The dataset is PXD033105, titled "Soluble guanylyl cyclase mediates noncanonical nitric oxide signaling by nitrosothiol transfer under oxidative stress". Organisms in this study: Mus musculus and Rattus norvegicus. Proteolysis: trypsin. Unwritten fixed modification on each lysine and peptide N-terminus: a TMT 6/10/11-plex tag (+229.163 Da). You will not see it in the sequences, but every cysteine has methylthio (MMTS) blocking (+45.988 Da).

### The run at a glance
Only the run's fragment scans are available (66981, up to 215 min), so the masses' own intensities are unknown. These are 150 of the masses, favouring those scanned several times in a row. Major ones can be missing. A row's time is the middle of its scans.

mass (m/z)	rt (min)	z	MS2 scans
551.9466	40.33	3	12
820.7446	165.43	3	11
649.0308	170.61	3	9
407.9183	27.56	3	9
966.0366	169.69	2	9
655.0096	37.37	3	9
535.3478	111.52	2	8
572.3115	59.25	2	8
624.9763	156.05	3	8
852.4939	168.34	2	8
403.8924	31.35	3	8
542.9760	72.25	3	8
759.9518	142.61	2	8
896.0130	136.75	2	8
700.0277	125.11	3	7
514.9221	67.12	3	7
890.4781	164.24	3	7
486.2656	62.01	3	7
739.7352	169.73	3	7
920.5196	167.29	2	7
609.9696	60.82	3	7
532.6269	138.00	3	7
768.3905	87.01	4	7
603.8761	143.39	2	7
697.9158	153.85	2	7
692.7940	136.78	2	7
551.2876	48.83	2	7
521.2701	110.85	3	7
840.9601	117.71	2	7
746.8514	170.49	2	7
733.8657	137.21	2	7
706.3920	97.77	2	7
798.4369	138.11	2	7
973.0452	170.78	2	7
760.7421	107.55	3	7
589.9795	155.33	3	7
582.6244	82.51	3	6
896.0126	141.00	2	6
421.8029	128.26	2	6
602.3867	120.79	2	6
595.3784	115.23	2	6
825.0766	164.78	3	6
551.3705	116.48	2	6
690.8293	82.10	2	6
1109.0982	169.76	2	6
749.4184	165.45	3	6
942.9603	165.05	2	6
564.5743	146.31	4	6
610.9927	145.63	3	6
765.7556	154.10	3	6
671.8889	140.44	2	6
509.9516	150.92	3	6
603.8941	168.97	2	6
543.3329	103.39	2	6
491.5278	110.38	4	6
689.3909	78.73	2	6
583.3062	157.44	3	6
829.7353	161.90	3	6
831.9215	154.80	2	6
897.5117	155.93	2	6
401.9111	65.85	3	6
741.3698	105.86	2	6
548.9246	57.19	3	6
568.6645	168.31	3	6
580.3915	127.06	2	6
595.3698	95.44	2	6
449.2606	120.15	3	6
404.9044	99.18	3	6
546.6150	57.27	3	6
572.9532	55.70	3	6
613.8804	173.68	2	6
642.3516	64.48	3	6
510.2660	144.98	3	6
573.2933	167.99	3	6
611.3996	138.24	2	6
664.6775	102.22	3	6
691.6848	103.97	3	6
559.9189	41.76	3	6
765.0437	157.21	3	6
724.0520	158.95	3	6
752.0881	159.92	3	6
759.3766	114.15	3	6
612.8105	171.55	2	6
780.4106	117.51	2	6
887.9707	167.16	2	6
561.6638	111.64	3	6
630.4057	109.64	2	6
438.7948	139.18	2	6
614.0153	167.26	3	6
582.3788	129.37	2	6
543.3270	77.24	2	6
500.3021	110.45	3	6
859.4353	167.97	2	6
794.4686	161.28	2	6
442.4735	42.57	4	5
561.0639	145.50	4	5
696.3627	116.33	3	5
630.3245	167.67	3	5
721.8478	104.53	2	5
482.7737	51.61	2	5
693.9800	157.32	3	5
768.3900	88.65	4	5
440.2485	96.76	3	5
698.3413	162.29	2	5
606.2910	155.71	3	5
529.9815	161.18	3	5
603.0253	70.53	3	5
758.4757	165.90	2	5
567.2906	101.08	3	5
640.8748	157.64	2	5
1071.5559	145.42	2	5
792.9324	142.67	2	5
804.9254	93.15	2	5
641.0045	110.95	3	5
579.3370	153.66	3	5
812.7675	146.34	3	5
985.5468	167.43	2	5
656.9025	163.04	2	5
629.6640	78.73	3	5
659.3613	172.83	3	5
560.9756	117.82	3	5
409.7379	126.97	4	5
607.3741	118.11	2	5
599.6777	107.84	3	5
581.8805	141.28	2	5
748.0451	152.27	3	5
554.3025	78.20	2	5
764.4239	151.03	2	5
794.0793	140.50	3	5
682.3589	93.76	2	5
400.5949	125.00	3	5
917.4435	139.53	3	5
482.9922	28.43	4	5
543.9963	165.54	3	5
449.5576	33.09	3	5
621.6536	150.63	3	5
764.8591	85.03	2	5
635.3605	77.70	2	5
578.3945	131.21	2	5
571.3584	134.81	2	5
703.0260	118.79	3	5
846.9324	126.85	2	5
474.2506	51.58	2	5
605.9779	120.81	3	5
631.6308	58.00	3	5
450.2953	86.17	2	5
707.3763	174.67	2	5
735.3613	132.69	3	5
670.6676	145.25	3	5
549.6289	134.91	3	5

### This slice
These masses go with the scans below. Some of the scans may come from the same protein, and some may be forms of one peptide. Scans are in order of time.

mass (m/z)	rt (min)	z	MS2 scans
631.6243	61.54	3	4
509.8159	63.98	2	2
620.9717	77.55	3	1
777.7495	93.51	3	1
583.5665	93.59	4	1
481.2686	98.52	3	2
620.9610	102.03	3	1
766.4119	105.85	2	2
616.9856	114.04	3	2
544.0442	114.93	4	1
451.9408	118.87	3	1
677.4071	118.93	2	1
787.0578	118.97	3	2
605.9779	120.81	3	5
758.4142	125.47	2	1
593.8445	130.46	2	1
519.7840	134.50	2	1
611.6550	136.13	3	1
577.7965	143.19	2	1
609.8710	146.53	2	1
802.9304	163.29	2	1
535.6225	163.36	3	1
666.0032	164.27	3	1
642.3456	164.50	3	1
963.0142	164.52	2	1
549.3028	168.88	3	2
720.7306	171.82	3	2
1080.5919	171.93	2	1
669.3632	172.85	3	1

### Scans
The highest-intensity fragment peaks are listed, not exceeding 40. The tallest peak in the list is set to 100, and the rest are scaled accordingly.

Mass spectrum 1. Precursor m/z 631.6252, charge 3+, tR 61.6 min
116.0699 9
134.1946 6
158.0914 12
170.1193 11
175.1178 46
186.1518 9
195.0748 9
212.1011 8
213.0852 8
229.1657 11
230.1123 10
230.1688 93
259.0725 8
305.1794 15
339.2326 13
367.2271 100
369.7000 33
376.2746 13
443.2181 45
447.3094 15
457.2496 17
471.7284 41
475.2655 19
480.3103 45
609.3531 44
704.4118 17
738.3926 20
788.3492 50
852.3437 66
Proposed sequence: HLEEM(ox)GVSEDM(ox)QAR (confidence 99%)
Source protein: Prostacyclin synthase (Ptgis, Q62969, Rattus norvegicus)
Assigned peaks: 175.1178 y1 | 852.3437 y7 | 367.2271 b1 | 480.3103 b2 | 609.3531 b3 | 305.1794 b3²⁺ | 738.3926 b4 | 369.7000 b4²⁺ | 443.2181 b5²⁺ | 471.7284 b6²⁺ | 158.0914 y1-NH3 | 457.2496 y4-CH4SO | 788.3492 y7-CH4SO | 339.2326 a1 | 230.1688 whole tag

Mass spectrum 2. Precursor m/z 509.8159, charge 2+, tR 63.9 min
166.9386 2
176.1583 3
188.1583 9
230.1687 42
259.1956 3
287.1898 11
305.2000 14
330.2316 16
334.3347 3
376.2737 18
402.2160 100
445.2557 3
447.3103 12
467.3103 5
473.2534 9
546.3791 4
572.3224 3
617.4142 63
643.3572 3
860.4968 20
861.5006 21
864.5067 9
Proposed sequence: no confident match

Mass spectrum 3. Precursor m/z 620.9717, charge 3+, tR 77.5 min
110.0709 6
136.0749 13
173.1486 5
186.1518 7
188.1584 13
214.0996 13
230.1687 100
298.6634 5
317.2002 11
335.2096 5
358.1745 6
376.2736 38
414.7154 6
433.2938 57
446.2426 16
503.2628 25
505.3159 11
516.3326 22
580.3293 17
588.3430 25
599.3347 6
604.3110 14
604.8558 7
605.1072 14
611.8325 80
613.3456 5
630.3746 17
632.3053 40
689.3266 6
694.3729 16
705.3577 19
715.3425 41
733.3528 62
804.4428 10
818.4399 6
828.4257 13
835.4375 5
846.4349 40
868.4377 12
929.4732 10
Proposed sequence: SEGETIM(ox)SSNM(ox)GK (confidence 99%)
Source protein: Coatomer subunit delta (Arcn1, Q66H80, Rattus norvegicus)
Assigned peaks: 376.2736 y1 | 433.2938 y2 | 580.3293 y3 | 694.3729 y4 | 868.4377 y6 | 317.2002 b1 | 446.2426 b2 | 503.2628 b3 | 632.3053 b4 | 733.3528 b5 | 846.4349 b6 | 516.3326 y3-CH4SO | 630.3746 y4-CH4SO | 715.3425 b5-H2O | 828.4257 b6-H2O | 929.4732 b7-CH4SO | 604.3110 a4 | 705.3577 a5 | 818.4399 a6 | 230.1687 whole tag

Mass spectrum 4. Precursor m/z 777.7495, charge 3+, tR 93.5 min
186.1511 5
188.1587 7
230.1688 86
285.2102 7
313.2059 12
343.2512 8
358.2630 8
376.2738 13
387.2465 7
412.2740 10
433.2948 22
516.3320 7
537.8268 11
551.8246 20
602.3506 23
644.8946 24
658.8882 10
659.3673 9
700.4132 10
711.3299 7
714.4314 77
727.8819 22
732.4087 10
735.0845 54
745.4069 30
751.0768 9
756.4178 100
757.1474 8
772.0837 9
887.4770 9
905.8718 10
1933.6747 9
Proposed sequence: LKSEGETIM(ox)SSNM(ox)GK (confidence 99%)
Source protein: Coatomer subunit delta (Arcn1, Q66H80, Rattus norvegicus)
Assigned peaks: 376.2738 y1 | 433.2948 y2 | 343.2512 b1 | 551.8246 b6²⁺ | 602.3506 b7²⁺ | 658.8882 b8²⁺ | 732.4087 b9²⁺ | 358.2630 y1-H2O | 516.3320 y3-CH4SO | 756.4178 parent-CH4SO³⁺ | 772.0837 parent-NH3³⁺ | 230.1688 whole tag

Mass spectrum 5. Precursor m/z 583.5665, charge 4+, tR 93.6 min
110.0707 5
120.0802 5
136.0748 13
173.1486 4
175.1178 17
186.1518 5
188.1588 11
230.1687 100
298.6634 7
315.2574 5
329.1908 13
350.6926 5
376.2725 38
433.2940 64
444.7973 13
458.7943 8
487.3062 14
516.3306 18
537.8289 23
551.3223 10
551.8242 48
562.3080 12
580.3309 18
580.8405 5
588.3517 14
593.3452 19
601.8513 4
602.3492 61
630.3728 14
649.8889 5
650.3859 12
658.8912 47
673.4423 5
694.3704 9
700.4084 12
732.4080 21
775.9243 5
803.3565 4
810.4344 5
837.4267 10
Same neutral mass as scan 4, at another charge and at about the same time. The peaks in common include scan 4's b6²⁺, b7²⁺, b8²⁺, b9²⁺, y1 and y2.
Proposed sequence: LKSEGETIM(ox)SSNM(ox)GK (confidence 99%)
Source protein: Coatomer subunit delta (Arcn1, Q66H80, Rattus norvegicus)
Assigned peaks: 376.2725 y1 | 433.2940 y2 | 580.3309 y3 | 694.3704 y4 | 458.7943 b4²⁺ | 487.3062 b5²⁺ | 551.8242 b6²⁺ | 602.3492 b7²⁺ | 658.8912 b8²⁺ | 732.4080 b9²⁺ | 775.9243 b10²⁺ | 516.3306 y3-CH4SO | 630.3728 y4-CH4SO | 593.3452 b7-H2O²⁺ | 649.8889 b8-H2O²⁺ | 810.4344 b11-H2O²⁺ | 315.2574 a1 | 230.1687 whole tag

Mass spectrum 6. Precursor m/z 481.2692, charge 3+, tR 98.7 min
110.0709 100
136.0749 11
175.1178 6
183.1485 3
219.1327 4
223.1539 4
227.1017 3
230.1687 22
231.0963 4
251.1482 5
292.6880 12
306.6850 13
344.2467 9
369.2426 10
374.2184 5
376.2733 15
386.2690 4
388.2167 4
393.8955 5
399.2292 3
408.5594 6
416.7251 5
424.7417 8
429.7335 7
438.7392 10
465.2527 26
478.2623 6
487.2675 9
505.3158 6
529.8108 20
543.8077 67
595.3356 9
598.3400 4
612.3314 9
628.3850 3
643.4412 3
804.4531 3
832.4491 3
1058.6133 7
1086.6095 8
Proposed sequence: RPEYTPIHLS (confidence 99%)
Source protein: Calcipressin-1 (Rcan1, Q6IN33, Rattus norvegicus)
Assigned peaks: 219.1327 y2 | 386.2690 b1 | 306.6850 b3²⁺ | 388.2167 b4²⁺ | 438.7392 b5²⁺ | 487.2675 b6²⁺ | 1086.6095 b7 | 543.8077 b7²⁺ | 612.3314 b8²⁺ | 595.3356 b3-NH3 | 429.7335 b5-H2O²⁺ | 478.2623 b6-H2O²⁺ | 1058.6133 a7 | 223.1539 internal IH-CO | 227.1017 internal PE | 251.1482 internal IH | 110.0709 imm(H) | 136.0749 imm(Y) | 230.1687 whole tag

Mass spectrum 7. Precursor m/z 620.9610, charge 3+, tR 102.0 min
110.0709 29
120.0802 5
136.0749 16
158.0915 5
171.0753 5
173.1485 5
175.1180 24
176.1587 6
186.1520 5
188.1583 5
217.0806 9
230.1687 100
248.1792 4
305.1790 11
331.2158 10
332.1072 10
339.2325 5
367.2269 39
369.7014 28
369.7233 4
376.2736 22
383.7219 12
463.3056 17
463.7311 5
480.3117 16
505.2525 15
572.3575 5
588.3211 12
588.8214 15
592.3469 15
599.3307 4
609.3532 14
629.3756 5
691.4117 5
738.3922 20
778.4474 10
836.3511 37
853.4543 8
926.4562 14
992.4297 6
Compared with scan 1, this peptide measures about 31.99 Da lighter. Shared peaks include scan 1's b1, b2, b3, b3²⁺, b4, b4²⁺ and y1.
Proposed sequence: HLEEMGVSEDMQAR (confidence 99%)
Source protein: Prostacyclin synthase (Ptgis, Q62969, Rattus norvegicus)
Assigned peaks: 175.1180 y1 | 505.2525 y4 | 836.3511 y7 | 367.2269 b1 | 480.3117 b2 | 609.3532 b3 | 305.1790 b3²⁺ | 738.3922 b4 | 369.7014 b4²⁺ | 926.4562 b6 | 463.7311 b6²⁺ | 158.0915 y1-NH3 | 339.2325 a1 | 217.0806 internal SE | 332.1072 internal SED | 110.0709 imm(H) | 230.1687 whole tag

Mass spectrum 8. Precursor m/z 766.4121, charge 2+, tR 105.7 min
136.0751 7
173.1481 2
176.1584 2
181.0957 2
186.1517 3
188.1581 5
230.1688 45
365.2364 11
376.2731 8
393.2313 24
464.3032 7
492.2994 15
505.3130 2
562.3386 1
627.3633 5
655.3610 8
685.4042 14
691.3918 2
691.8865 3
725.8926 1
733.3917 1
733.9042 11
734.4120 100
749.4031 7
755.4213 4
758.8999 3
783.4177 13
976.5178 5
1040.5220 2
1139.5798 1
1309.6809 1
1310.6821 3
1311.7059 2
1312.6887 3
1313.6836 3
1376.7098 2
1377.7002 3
Proposed sequence: YVYQPM(ox)EK (confidence 99%)
Source protein: Coatomer subunit delta (Arcn1, Q66H80, Rattus norvegicus)
Assigned peaks: 376.2731 y1 | 505.3130 y2 | 749.4031 y4 | 1040.5220 y6 | 1139.5798 y7 | 393.2313 b1 | 492.2994 b2 | 655.3610 b3 | 783.4177 b4 | 685.4042 y4-CH4SO | 976.5178 y6-CH4SO | 365.2364 a1 | 464.3032 a2 | 627.3633 a3 | 755.4213 a4 | 734.4120 parent-CH4SO²⁺ | 136.0751 imm(Y) | 230.1688 whole tag

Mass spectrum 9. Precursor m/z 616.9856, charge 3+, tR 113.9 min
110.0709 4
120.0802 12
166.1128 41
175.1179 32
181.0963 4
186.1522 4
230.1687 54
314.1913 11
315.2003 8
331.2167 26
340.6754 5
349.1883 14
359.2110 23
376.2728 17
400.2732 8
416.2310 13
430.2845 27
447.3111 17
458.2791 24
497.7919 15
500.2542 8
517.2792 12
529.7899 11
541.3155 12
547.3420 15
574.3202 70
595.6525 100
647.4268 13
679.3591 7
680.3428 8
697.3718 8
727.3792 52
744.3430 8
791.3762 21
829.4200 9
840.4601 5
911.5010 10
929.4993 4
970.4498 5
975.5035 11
Proposed sequence: EVM(ox)ADLALPM(ox)ADRR (confidence 99%)
Source protein: Prostacyclin synthase (Ptgis, Q62969, Rattus norvegicus)
Assigned peaks: 175.1179 y1 | 331.2167 y2 | 166.1128 y2²⁺ | 517.2792 y4 | 529.7899 y9²⁺ | 359.2110 b1 | 458.2791 b2 | 791.3762 b5 | 975.5035 b7 | 314.1913 y2-NH3 | 500.2542 y4-NH3 | 697.3718 y6-CH4SO | 744.3430 y6-NH3 | 497.7919 y9-CH4SO²⁺ | 541.3155 b3-CH4SO | 727.3792 b5-CH4SO | 840.4601 b6-CH4SO | 911.5010 b7-CH4SO | 430.2845 a2 | 595.6525 parent-CH4SO³⁺ | 230.1687 whole tag

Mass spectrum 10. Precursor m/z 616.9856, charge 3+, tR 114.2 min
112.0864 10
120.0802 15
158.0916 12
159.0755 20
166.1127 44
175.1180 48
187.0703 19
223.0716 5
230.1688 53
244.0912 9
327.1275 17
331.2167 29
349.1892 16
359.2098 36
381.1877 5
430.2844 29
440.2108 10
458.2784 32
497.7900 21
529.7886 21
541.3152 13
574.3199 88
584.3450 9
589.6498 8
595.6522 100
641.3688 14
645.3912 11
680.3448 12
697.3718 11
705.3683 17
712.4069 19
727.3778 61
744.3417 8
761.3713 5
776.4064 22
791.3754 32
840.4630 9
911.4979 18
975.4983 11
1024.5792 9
Same precursor as scan 9 and at about the same time. The peaks in common include scan 9's b1, b2, b5, b7, y1, y2, y2²⁺ and y9²⁺.
Proposed sequence: EVM(ox)ADLALPM(ox)ADRR (confidence 99%)
Source protein: Prostacyclin synthase (Ptgis, Q62969, Rattus norvegicus)
Assigned peaks: 175.1180 y1 | 331.2167 y2 | 166.1127 y2²⁺ | 761.3713 y6 | 381.1877 y6²⁺ | 529.7886 y9²⁺ | 359.2098 b1 | 458.2784 b2 | 791.3754 b5 | 975.4983 b7 | 158.0916 y1-NH3 | 697.3718 y6-CH4SO | 744.3417 y6-NH3 | 349.1892 y6-CH4SO²⁺ | 497.7900 y9-CH4SO²⁺ | 541.3152 b3-CH4SO | 727.3778 b5-CH4SO | 840.4630 b6-CH4SO | 911.4979 b7-CH4SO | 1024.5792 b8-CH4SO | 430.2844 a2 | 595.6522 parent-CH4SO³⁺ | 112.0864 imm(R-NH3) | 230.1688 whole tag

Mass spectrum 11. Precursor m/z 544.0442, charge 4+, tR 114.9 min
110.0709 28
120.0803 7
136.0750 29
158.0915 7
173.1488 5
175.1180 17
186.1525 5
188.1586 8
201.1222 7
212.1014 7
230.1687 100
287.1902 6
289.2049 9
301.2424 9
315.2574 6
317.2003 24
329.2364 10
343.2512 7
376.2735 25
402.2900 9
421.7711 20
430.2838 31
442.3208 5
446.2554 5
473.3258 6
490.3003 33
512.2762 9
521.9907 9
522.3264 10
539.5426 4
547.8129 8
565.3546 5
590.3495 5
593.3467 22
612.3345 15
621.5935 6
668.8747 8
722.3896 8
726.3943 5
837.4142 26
Proposed sequence: SLYEDLEDHPNVRK (confidence 99%)
Source protein: von Hippel-Lindau disease tumor suppressor (Vhl, Q64259, Rattus norvegicus)
Assigned peaks: 376.2735 y1 | 421.7711 y5²⁺ | 490.3003 y6²⁺ | 547.8129 y7²⁺ | 612.3345 y8²⁺ | 668.8747 y9²⁺ | 446.2554 y9³⁺ | 726.3943 y10²⁺ | 317.2003 b1 | 430.2838 b2 | 593.3467 b3 | 722.3896 b4 | 837.4142 b5 | 289.2049 a1 | 402.2900 a2 | 565.3546 a3 | 539.5426 parent-H2O⁴⁺ | 212.1014 internal PN | 110.0709 imm(H) | 136.0750 imm(Y) | 230.1687 whole tag

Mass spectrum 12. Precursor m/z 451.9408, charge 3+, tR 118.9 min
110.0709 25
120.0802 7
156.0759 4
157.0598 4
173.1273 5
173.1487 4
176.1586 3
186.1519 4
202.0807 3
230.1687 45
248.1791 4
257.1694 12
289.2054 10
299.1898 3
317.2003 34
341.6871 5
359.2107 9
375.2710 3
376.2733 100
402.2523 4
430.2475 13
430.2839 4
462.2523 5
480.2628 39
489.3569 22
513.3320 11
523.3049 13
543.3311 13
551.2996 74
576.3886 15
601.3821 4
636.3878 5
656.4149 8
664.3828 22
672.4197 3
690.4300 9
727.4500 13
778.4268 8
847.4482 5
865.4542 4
Proposed sequence: SYAINSIK (confidence 99%)
Source protein: Prostacyclin synthase (Ptgis, Q62969, Rattus norvegicus)
Assigned peaks: 376.2733 y1 | 489.3569 y2 | 576.3886 y3 | 690.4300 y4 | 317.2003 b1 | 480.2628 b2 | 551.2996 b3 | 664.3828 b4 | 778.4268 b5 | 865.4542 b6 | 672.4197 y4-H2O | 462.2523 b2-H2O | 847.4482 b6-H2O | 289.2054 a1 | 523.3049 a3 | 636.3878 a4 | 202.0807 internal NS | 230.1687 whole tag

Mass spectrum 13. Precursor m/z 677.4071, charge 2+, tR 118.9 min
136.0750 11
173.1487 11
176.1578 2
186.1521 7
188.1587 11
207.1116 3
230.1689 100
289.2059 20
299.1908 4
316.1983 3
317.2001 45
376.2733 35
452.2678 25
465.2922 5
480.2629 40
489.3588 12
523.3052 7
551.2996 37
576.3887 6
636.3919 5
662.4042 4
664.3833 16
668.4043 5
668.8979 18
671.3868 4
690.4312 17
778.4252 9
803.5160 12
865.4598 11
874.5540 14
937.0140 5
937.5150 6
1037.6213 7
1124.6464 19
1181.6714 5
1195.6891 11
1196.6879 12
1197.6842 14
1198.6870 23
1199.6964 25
The same neutral mass as scan 12, in a different charge state and at about the same time. Recurring here: that scan's b3, b4, b5, b6, y1, y2, y3 and y4.
Proposed sequence: SYAINSIK (confidence 99%)
Source protein: Prostacyclin synthase (Ptgis, Q62969, Rattus norvegicus)
Assigned peaks: 376.2733 y1 | 489.3588 y2 | 576.3887 y3 | 690.4312 y4 | 803.5160 y5 | 874.5540 y6 | 1037.6213 y7 | 317.2001 b1 | 480.2629 b2 | 551.2996 b3 | 664.3833 b4 | 778.4252 b5 | 865.4598 b6 | 289.2059 a1 | 452.2678 a2 | 523.3052 a3 | 636.3919 a4 | 668.4043 parent-H2O²⁺ | 668.8979 parent-NH3²⁺ | 136.0750 imm(Y) | 230.1689 whole tag

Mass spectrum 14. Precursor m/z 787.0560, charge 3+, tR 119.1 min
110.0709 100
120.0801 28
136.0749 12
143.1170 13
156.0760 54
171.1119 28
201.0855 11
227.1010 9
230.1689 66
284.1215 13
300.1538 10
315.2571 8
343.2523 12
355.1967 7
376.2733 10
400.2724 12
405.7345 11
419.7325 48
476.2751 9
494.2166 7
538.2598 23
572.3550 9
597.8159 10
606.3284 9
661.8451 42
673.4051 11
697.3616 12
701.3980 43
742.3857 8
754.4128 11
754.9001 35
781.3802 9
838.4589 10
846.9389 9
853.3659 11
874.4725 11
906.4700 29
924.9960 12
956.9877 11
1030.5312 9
Proposed sequence: LTQEHLENQALGEEPEGVH (confidence 99%)
Source protein: von Hippel-Lindau disease tumor suppressor (Vhl, Q64259, Rattus norvegicus)
Assigned peaks: 156.0760 y1 | 538.2598 y5 | 853.3659 y8 | 343.2523 b1 | 572.3550 b3 | 701.3980 b4 | 838.4589 b5 | 419.7325 b5²⁺ | 476.2751 b6²⁺ | 597.8159 b8²⁺ | 661.8451 b9²⁺ | 697.3616 b10²⁺ | 846.9389 b13²⁺ | 315.2571 a1 | 673.4051 a4 | 781.3802 parent-NH3³⁺ | 143.1170 internal LG-CO | 171.1119 internal LG | 227.1010 internal EP | 284.1215 internal PEG | 300.1538 internal LGE | 110.0709 imm(H) | 230.1689 whole tag

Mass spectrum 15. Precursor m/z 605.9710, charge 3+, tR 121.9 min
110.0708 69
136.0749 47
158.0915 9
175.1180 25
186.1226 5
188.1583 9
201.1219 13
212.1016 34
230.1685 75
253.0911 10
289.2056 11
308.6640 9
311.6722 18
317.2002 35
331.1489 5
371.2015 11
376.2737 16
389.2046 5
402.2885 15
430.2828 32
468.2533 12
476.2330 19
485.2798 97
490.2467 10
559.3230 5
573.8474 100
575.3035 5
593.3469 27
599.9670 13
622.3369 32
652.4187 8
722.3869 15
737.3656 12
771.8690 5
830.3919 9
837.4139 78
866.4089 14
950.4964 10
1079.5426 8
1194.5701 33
Relative to scan 11, the neutral mass is about 357.26 Da lighter. Recurring here: scan 11's b1, b2, b3, b4 and b5. Moved by the same mass, divided by the ion's charge: scan 11's y6²⁺ to 311.6722 (y5²⁺ here), y9²⁺ to 490.2467 (y8²⁺ here).
Proposed sequence: SLYEDLEDHPNVR (confidence 99%)
Source protein: von Hippel-Lindau disease tumor suppressor (Vhl, Q64259, Rattus norvegicus)
Assigned peaks: 175.1180 y1 | 485.2798 y4 | 622.3369 y5 | 311.6722 y5²⁺ | 737.3656 y6 | 866.4089 y7 | 490.2467 y8²⁺ | 317.2002 b1 | 430.2828 b2 | 593.3469 b3 | 722.3869 b4 | 837.4139 b5 | 950.4964 b6 | 1079.5426 b7 | 1194.5701 b8 | 771.8690 b11²⁺ | 158.0915 y1-NH3 | 371.2015 y3-NH3 | 468.2533 y4-NH3 | 289.2056 a1 | 402.2885 a2 | 599.9670 parent-H2O³⁺ | 212.1016 internal PN | 253.0911 internal DH | 110.0708 imm(H) | 136.0749 imm(Y) | 230.1685 whole tag

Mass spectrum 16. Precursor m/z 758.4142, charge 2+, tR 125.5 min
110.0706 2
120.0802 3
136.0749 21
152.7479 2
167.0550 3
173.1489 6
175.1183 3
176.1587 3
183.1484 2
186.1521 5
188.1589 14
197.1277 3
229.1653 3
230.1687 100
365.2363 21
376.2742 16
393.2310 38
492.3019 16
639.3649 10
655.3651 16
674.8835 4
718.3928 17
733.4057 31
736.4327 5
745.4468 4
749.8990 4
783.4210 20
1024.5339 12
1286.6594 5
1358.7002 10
Compared with scan 8, this peptide measures about 16.00 Da lighter. Shared peaks include scan 8's b1, b2, b3, b4 and y1. Shifted by that mass: that scan's y4 to 733.4057, y6 to 1024.5339.
Proposed sequence: YVYQPMEK (confidence 98%)
Source protein: Coatomer subunit delta (Arcn1, Q66H80, Rattus norvegicus)
Assigned peaks: 376.2742 y1 | 733.4057 y4 | 1024.5339 y6 | 393.2310 b1 | 492.3019 b2 | 655.3651 b3 | 783.4210 b4 | 365.2363 a1 | 749.8990 parent-NH3²⁺ | 136.0749 imm(Y) | 230.1687 whole tag

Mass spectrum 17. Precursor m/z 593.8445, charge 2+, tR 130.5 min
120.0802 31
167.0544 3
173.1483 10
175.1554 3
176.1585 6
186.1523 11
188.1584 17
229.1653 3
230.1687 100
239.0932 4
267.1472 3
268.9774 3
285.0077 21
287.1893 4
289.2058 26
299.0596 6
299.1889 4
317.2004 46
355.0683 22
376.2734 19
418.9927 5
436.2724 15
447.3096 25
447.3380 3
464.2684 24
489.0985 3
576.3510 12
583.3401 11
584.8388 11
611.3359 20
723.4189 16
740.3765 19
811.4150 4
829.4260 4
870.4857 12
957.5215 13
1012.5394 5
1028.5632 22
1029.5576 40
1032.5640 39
Proposed sequence: no reliable match

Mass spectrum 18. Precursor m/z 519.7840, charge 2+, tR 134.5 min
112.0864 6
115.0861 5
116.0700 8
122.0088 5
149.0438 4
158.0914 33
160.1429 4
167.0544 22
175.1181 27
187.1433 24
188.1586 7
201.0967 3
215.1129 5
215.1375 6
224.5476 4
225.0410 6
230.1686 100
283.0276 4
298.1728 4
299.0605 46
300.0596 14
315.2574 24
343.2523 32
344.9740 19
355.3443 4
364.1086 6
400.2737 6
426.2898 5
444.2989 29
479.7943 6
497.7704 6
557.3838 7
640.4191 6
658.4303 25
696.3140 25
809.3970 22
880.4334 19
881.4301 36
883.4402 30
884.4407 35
Proposed sequence: ITLTCGR (confidence 95%)
Source protein: Coatomer subunit delta (Arcn1, Q66H80, Rattus norvegicus)
Assigned peaks: 175.1181 y1 | 696.3140 y6 | 343.2523 b1 | 444.2989 b2 | 557.3838 b3 | 658.4303 b4 | 158.0914 y1-NH3 | 215.1129 y2-NH3 | 364.1086 y3-NH3 | 426.2898 b2-H2O | 640.4191 b4-H2O | 315.2574 a1 | 112.0864 imm(R-NH3) | 230.1686 whole tag

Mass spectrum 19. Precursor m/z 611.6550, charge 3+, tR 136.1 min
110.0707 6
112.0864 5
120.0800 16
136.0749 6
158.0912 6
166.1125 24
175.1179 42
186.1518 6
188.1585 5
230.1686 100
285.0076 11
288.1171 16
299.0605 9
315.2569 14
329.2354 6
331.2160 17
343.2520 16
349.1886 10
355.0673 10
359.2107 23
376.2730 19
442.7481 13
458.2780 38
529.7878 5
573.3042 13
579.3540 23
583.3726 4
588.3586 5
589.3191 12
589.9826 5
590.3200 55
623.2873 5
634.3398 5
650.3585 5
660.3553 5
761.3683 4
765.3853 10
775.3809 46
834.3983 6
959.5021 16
Against scan 9, the neutral mass is about 15.99 Da lighter. Shared peaks include scan 9's b1, b2, y1, y2, y2²⁺ and y9²⁺. Moved by the same mass: that scan's b5 to 775.3809, b7 to 959.5021.
Proposed sequence: EVMADLALPM(ox)ADRR (confidence 99%)
Source protein: Prostacyclin synthase (Ptgis, Q62969, Rattus norvegicus)
Assigned peaks: 175.1179 y1 | 331.2160 y2 | 166.1125 y2²⁺ | 761.3683 y6 | 529.7878 y9²⁺ | 359.2107 b1 | 458.2780 b2 | 589.3191 b3 | 660.3553 b4 | 775.3809 b5 | 959.5021 b7 | 158.0912 y1-NH3 | 590.3200 parent-CH4SO³⁺ | 112.0864 imm(R-NH3) | 230.1686 whole tag

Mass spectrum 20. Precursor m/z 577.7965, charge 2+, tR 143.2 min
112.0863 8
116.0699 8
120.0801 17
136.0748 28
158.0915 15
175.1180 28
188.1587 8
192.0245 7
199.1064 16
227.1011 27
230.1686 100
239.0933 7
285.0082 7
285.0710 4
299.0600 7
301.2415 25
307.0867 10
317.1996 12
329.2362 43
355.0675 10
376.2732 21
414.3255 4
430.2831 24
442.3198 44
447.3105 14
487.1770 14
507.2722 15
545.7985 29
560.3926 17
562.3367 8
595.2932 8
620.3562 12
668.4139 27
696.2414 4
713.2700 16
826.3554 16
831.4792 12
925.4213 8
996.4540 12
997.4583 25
Proposed sequence: VIPEYCR (confidence 98%)
Source protein: Coatomer subunit delta (Arcn1, Q66H80, Rattus norvegicus)
Assigned peaks: 175.1180 y1 | 487.1770 y3 | 713.2700 y5 | 826.3554 y6 | 329.2362 b1 | 442.3198 b2 | 668.4139 b4 | 831.4792 b5 | 158.0915 y1-NH3 | 307.0867 y2-NH3 | 696.2414 y5-NH3 | 301.2415 a1 | 414.3255 a2 | 112.0863 imm(R-NH3) | 136.0748 imm(Y) | 230.1686 whole tag

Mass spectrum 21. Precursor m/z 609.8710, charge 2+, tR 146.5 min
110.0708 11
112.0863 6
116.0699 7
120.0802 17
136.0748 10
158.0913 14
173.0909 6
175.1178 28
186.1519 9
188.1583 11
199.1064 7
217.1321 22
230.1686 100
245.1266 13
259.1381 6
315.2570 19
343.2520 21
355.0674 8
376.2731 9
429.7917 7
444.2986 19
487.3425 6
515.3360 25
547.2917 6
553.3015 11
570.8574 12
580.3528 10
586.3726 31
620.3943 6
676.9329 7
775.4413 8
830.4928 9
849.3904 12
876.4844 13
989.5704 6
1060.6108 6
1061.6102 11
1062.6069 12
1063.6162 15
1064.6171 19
Proposed sequence: LTAAPFITR (confidence 99%)
Source protein: Prostacyclin synthase (Ptgis, Q62969, Rattus norvegicus)
Assigned peaks: 175.1178 y1 | 775.4413 y7 | 876.4844 y8 | 343.2520 b1 | 444.2986 b2 | 515.3360 b3 | 586.3726 b4 | 830.4928 b6 | 158.0913 y1-NH3 | 259.1381 y2-NH3 | 315.2570 a1 | 487.3425 a3 | 112.0863 imm(R-NH3) | 120.0802 imm(F) | 230.1686 whole tag

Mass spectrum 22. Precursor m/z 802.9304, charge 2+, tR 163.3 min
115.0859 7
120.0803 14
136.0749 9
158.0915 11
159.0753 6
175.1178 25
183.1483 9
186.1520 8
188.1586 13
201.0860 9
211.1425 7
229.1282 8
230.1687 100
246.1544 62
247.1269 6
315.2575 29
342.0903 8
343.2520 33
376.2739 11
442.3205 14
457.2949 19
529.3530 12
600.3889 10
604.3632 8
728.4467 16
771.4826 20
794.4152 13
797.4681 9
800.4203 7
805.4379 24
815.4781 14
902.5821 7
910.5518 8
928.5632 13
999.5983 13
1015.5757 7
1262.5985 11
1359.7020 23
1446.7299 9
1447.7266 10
Proposed sequence: INFSNPLSAADAR (confidence 99%)
Source protein: Calcipressin-1 (Rcan1, Q6IN33, Rattus norvegicus)
Assigned peaks: 175.1178 y1 | 246.1544 y2 | 800.4203 y8 | 1262.5985 y12 | 343.2520 b1 | 457.2949 b2 | 604.3632 b3 | 805.4379 b5 | 1015.5757 b7 | 1359.7020 b11 | 158.0915 y1-NH3 | 229.1282 y2-NH3 | 315.2575 a1 | 794.4152 parent-NH3²⁺ | 159.0753 internal SA | 183.1483 internal PL-CO | 211.1425 internal PL | 120.0803 imm(F) | 230.1687 whole tag
Probable co-eluting peptide: IVSAQSLAEDDVE/2 at m/z 802.91, with 247.1269 y2 | 442.3205 b2 | 529.3530 b3 | 600.3889 b4 | 728.4467 b5 | 815.4781 b6 | 928.5632 b7 | 999.5983 b8

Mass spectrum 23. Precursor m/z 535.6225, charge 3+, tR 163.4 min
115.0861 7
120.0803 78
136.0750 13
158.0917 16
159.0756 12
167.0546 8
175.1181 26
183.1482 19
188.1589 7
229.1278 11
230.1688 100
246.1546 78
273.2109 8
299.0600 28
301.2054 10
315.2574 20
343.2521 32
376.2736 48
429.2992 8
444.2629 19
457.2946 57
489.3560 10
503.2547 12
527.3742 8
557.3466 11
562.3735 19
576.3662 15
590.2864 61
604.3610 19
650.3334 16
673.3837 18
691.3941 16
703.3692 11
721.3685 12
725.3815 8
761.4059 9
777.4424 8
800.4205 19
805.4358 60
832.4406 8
Same neutral mass as scan 22, at another charge and at about the same time. Recurring here: scan 22's b1, b2, b3, b5, y1, y2 and y8.
Proposed sequence: INFSNPLSAADAR (confidence 99%)
Source protein: Calcipressin-1 (Rcan1, Q6IN33, Rattus norvegicus)
Assigned peaks: 175.1181 y1 | 246.1546 y2 | 503.2547 y5 | 590.2864 y6 | 703.3692 y7 | 800.4205 y8 | 343.2521 b1 | 457.2946 b2 | 604.3610 b3 | 691.3941 b4 | 805.4358 b5 | 158.0917 y1-NH3 | 229.1278 y2-NH3 | 673.3837 b4-H2O | 315.2574 a1 | 429.2992 a2 | 576.3662 a3 | 777.4424 a5 | 159.0756 internal SA | 120.0803 imm(F) | 230.1688 whole tag

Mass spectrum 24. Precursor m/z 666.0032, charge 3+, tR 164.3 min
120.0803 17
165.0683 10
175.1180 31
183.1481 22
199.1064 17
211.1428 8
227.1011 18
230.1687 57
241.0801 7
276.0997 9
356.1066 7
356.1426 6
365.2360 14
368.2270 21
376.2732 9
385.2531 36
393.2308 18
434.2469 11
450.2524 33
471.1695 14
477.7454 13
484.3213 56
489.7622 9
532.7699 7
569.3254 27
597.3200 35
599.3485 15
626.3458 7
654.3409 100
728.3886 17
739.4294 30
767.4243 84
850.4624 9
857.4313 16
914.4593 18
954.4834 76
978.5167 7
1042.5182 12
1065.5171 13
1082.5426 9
Proposed sequence: YGFGLM(ox)QPEEDVPIR (confidence 99%)
Source protein: Prostacyclin synthase (Ptgis, Q62969, Rattus norvegicus)
Assigned peaks: 175.1180 y1 | 385.2531 y3 | 484.3213 y4 | 599.3485 y5 | 728.3886 y6 | 857.4313 y7 | 954.4834 y8 | 477.7454 y8²⁺ | 1082.5426 y9 | 393.2308 b1 | 450.2524 b2 | 597.3200 b3 | 654.3409 b4 | 767.4243 b5 | 914.4593 b6 | 1042.5182 b7 | 368.2270 y3-NH3 | 1065.5171 y9-NH3 | 532.7699 y9-H2O²⁺ | 850.4624 b6-CH4SO | 978.5167 b7-CH4SO | 365.2360 a1 | 569.3254 a3 | 626.3458 a4 | 739.4294 a5 | 183.1481 internal PI-CO | 199.1064 internal PE-CO | 211.1428 internal PI | 227.1011 internal PE | 276.0997 internal M(ox)Q | 356.1426 internal PEE | 471.1695 internal PEED | 120.0803 imm(F) | 230.1687 whole tag

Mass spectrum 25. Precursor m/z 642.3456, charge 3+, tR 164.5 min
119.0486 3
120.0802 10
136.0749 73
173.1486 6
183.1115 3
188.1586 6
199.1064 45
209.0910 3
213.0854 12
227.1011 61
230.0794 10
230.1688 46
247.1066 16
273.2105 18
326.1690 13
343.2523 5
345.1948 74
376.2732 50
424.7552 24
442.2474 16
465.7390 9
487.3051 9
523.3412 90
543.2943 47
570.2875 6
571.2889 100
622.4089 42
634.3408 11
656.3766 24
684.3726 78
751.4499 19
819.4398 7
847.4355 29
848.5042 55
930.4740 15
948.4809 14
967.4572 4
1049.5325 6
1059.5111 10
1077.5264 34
Proposed sequence: DPEIYTEPEVFK (confidence 99%)
Source protein: Prostacyclin synthase (Ptgis, Q62969, Rattus norvegicus)
Assigned peaks: 376.2732 y1 | 523.3412 y2 | 622.4089 y3 | 751.4499 y4 | 848.5042 y5 | 424.7552 y5²⁺ | 345.1948 b1 | 442.2474 b2 | 571.2889 b3 | 684.3726 b4 | 847.4355 b5 | 948.4809 b6 | 1077.5264 b7 | 930.4740 b6-H2O | 1059.5111 b7-H2O | 543.2943 a3 | 656.3766 a4 | 819.4398 a5 | 1049.5325 a7 | 199.1064 internal PE-CO | 209.0910 internal PE-H2O | 227.1011 internal PE | 326.1690 internal PEV | 120.0802 imm(F) | 136.0749 imm(Y) | 230.1688 whole tag

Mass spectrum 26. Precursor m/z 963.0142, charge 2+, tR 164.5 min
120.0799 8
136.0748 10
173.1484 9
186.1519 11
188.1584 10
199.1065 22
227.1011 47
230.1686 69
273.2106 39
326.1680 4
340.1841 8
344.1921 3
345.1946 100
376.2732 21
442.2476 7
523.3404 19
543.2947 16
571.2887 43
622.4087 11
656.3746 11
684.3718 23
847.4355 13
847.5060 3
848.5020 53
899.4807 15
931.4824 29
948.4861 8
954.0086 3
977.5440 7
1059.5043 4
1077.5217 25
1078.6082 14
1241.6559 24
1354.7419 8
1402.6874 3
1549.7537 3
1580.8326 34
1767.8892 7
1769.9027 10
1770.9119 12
Same neutral mass as scan 25, in a different charge state and at about the same time. Recurring here: scan 25's b4, b5, b6, b7, y1, y2, y3 and y5.
Proposed sequence: DPEIYTEPEVFK (confidence 99%)
Source protein: Prostacyclin synthase (Ptgis, Q62969, Rattus norvegicus)
Assigned peaks: 376.2732 y1 | 523.3404 y2 | 622.4087 y3 | 848.5020 y5 | 977.5440 y6 | 1241.6559 y8 | 1354.7419 y9 | 1580.8326 y11 | 345.1946 b1 | 442.2476 b2 | 571.2887 b3 | 684.3718 b4 | 847.4355 b5 | 948.4861 b6 | 1077.5217 b7 | 1402.6874 b10 | 1549.7537 b11 | 1059.5043 b7-H2O | 543.2947 a3 | 656.3746 a4 | 954.0086 parent-H2O²⁺ | 199.1065 internal PE-CO | 227.1011 internal PE | 326.1680 internal PEV | 340.1841 internal PEI | 120.0799 imm(F) | 136.0748 imm(Y) | 230.1686 whole tag

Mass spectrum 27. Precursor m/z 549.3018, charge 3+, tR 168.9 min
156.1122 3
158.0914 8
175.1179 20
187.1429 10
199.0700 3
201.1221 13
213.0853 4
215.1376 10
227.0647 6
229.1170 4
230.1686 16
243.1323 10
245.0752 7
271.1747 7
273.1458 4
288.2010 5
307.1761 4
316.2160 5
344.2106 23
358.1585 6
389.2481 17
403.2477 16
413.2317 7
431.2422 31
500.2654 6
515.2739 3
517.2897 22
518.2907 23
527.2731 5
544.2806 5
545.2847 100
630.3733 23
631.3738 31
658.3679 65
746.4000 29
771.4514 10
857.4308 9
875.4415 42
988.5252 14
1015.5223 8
Proposed sequence: NSNILEDLETLR (confidence 99%)
Source protein: Coatomer subunit delta (Arcn1, Q66H80, Rattus norvegicus)
Assigned peaks: 175.1179 y1 | 288.2010 y2 | 389.2481 y3 | 518.2907 y4 | 631.3738 y5 | 746.4000 y6 | 875.4415 y7 | 988.5252 y8 | 344.2106 b1 | 431.2422 b2 | 545.2847 b3 | 658.3679 b4 | 771.4514 b5 | 1015.5223 b7 | 158.0914 y1-NH3 | 271.1747 y2-NH3 | 857.4308 y7-H2O | 413.2317 b2-H2O | 527.2731 b3-H2O | 316.2160 a1 | 403.2477 a2 | 517.2897 a3 | 630.3733 a4 | 187.1429 internal TL-CO | 201.1221 internal DL-CO | 215.1376 internal TL | 227.0647 internal ED-H2O | 229.1170 internal DL | 243.1323 internal LE | 245.0752 internal ED | 358.1585 internal LED | 230.1686 whole tag

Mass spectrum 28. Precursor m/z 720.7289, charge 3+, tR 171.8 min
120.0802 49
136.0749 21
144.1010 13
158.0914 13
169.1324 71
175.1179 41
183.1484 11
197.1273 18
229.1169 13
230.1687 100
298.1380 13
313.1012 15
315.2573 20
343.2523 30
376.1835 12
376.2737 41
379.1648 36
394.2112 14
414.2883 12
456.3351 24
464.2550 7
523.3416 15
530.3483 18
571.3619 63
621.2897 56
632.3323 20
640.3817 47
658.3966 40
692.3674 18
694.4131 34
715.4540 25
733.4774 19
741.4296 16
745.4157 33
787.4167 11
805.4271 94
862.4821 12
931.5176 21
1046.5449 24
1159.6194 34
Proposed sequence: ILDSM(ox)PVLDSVLNETLR (confidence 99%)
Source protein: Prostacyclin synthase (Ptgis, Q62969, Rattus norvegicus)
Assigned peaks: 175.1179 y1 | 632.3323 y5 | 745.4157 y6 | 931.5176 y8 | 1046.5449 y9 | 1159.6194 y10 | 343.2523 b1 | 456.3351 b2 | 571.3619 b3 | 658.3966 b4 | 805.4271 b5 | 158.0914 y1-NH3 | 640.3817 b4-H2O | 741.4296 b5-CH4SO | 787.4167 b5-H2O | 315.2573 a1 | 169.1324 internal PV-CO | 197.1273 internal PV | 229.1169 internal LD | 230.1687 whole tag

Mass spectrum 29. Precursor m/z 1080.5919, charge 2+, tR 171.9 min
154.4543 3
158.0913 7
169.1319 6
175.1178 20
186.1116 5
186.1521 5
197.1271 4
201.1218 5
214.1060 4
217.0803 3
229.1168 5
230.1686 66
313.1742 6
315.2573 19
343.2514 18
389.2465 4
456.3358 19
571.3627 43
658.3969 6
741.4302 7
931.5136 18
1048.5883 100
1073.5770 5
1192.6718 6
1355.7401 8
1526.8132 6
Same neutral mass as scan 28, in a different charge state and at about the same time. The peaks in common include scan 28's b1, b2, b3, b4, y1 and y8.
Proposed sequence: ILDSM(ox)PVLDSVLNETLR (confidence 99%)
Source protein: Prostacyclin synthase (Ptgis, Q62969, Rattus norvegicus)
Assigned peaks: 175.1178 y1 | 389.2465 y3 | 931.5136 y8 | 1355.7401 y12 | 343.2514 b1 | 456.3358 b2 | 571.3627 b3 | 658.3969 b4 | 158.0913 y1-NH3 | 741.4302 b5-CH4SO | 315.2573 a1 | 1048.5883 parent-CH4SO²⁺ | 169.1319 internal PV-CO | 197.1271 internal PV | 201.1218 internal LD-CO | 229.1168 internal LD | 230.1686 whole tag

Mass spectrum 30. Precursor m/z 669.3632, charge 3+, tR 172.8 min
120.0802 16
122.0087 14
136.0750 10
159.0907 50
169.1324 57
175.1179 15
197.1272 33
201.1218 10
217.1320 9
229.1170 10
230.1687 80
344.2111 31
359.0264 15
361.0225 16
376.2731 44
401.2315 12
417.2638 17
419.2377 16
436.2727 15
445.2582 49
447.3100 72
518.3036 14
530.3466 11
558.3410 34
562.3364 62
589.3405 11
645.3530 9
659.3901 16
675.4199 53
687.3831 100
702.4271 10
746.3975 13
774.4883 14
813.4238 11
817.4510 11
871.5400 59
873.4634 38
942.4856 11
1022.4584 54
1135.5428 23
Proposed sequence: NTLEWCLPVIDAK (confidence 99%)
Source protein: Coatomer subunit delta (Arcn1, Q66H80, Rattus norvegicus)
Assigned peaks: 376.2731 y1 | 447.3100 y2 | 562.3364 y3 | 675.4199 y4 | 774.4883 y5 | 871.5400 y6 | 436.2727 y6²⁺ | 344.2111 b1 | 445.2582 b2 | 558.3410 b3 | 687.3831 b4 | 873.4634 b5 | 1022.4584 b6 | 1135.5428 b7 | 417.2638 a2 | 530.3466 a3 | 659.3901 a4 | 169.1324 internal PV-CO | 197.1272 internal PV | 201.1218 internal ID-CO | 229.1170 internal ID | 159.0907 imm(W) | 230.1687 whole tag

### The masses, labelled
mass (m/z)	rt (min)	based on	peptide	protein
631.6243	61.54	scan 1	HLEEM(ox)GVSEDM(ox)QAR	Ptgis
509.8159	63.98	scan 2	unknown	-
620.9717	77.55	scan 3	SEGETIM(ox)SSNM(ox)GK	Arcn1
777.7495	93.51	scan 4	LKSEGETIM(ox)SSNM(ox)GK	Arcn1
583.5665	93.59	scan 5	LKSEGETIM(ox)SSNM(ox)GK	Arcn1
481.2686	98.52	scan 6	RPEYTPIHLS	Rcan1
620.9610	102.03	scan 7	HLEEMGVSEDMQAR	Ptgis
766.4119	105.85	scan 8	YVYQPM(ox)EK	Arcn1
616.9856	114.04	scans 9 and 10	EVM(ox)ADLALPM(ox)ADRR	Ptgis
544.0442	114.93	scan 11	SLYEDLEDHPNVRK	Vhl
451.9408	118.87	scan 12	SYAINSIK	Ptgis
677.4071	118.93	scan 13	SYAINSIK	Ptgis
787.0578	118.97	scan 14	LTQEHLENQALGEEPEGVH	Vhl
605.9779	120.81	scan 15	SLYEDLEDHPNVR	Vhl
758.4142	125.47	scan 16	YVYQPMEK	Arcn1
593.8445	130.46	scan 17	unknown	-
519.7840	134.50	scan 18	ITLTCGR	Arcn1
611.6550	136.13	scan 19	EVMADLALPM(ox)ADRR	Ptgis
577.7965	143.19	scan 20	VIPEYCR	Arcn1
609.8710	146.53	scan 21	LTAAPFITR	Ptgis
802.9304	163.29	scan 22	INFSNPLSAADAR	Rcan1
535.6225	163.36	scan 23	INFSNPLSAADAR	Rcan1
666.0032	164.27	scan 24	YGFGLM(ox)QPEEDVPIR	Ptgis
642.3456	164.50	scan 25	DPEIYTEPEVFK	Ptgis
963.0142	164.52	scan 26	DPEIYTEPEVFK	Ptgis
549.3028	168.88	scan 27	NSNILEDLETLR	Arcn1
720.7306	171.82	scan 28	ILDSM(ox)PVLDSVLNETLR	Ptgis
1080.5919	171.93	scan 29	ILDSM(ox)PVLDSVLNETLR	Ptgis
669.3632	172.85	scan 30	NTLEWCLPVIDAK	Arcn1

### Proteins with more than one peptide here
- Scans 1, 7, 9, 10, 12, 13, 19, 21, 24, 25, 26, 28 and 29: 7 peptides of Prostacyclin synthase (Ptgis, Q62969, Rattus norvegicus). These scans cover residues 263-276, 335-374, 395-406, 446-453 and 482-496 of its 501 residues.
- Scans 3, 4, 5, 8, 16, 18, 20, 27 and 30: 7 peptides of Coatomer subunit delta (Arcn1, Q66H80, Rattus norvegicus). These scans cover residues 56-63, 73-84, 89-95, 242-256, 282-288 and 436-448 of its 511 residues.
- Scans 6, 22 and 23: 2 peptides of Calcipressin-1 (Rcan1, Q6IN33, Rattus norvegicus). These scans cover residues 56-68 and 190-199 of its 199 residues.
- Scans 11, 14 and 15: 3 peptides of von Hippel-Lindau disease tumor suppressor (Vhl, Q64259, Rattus norvegicus). These scans cover residues 149-162 and 167-185 of its 185 residues.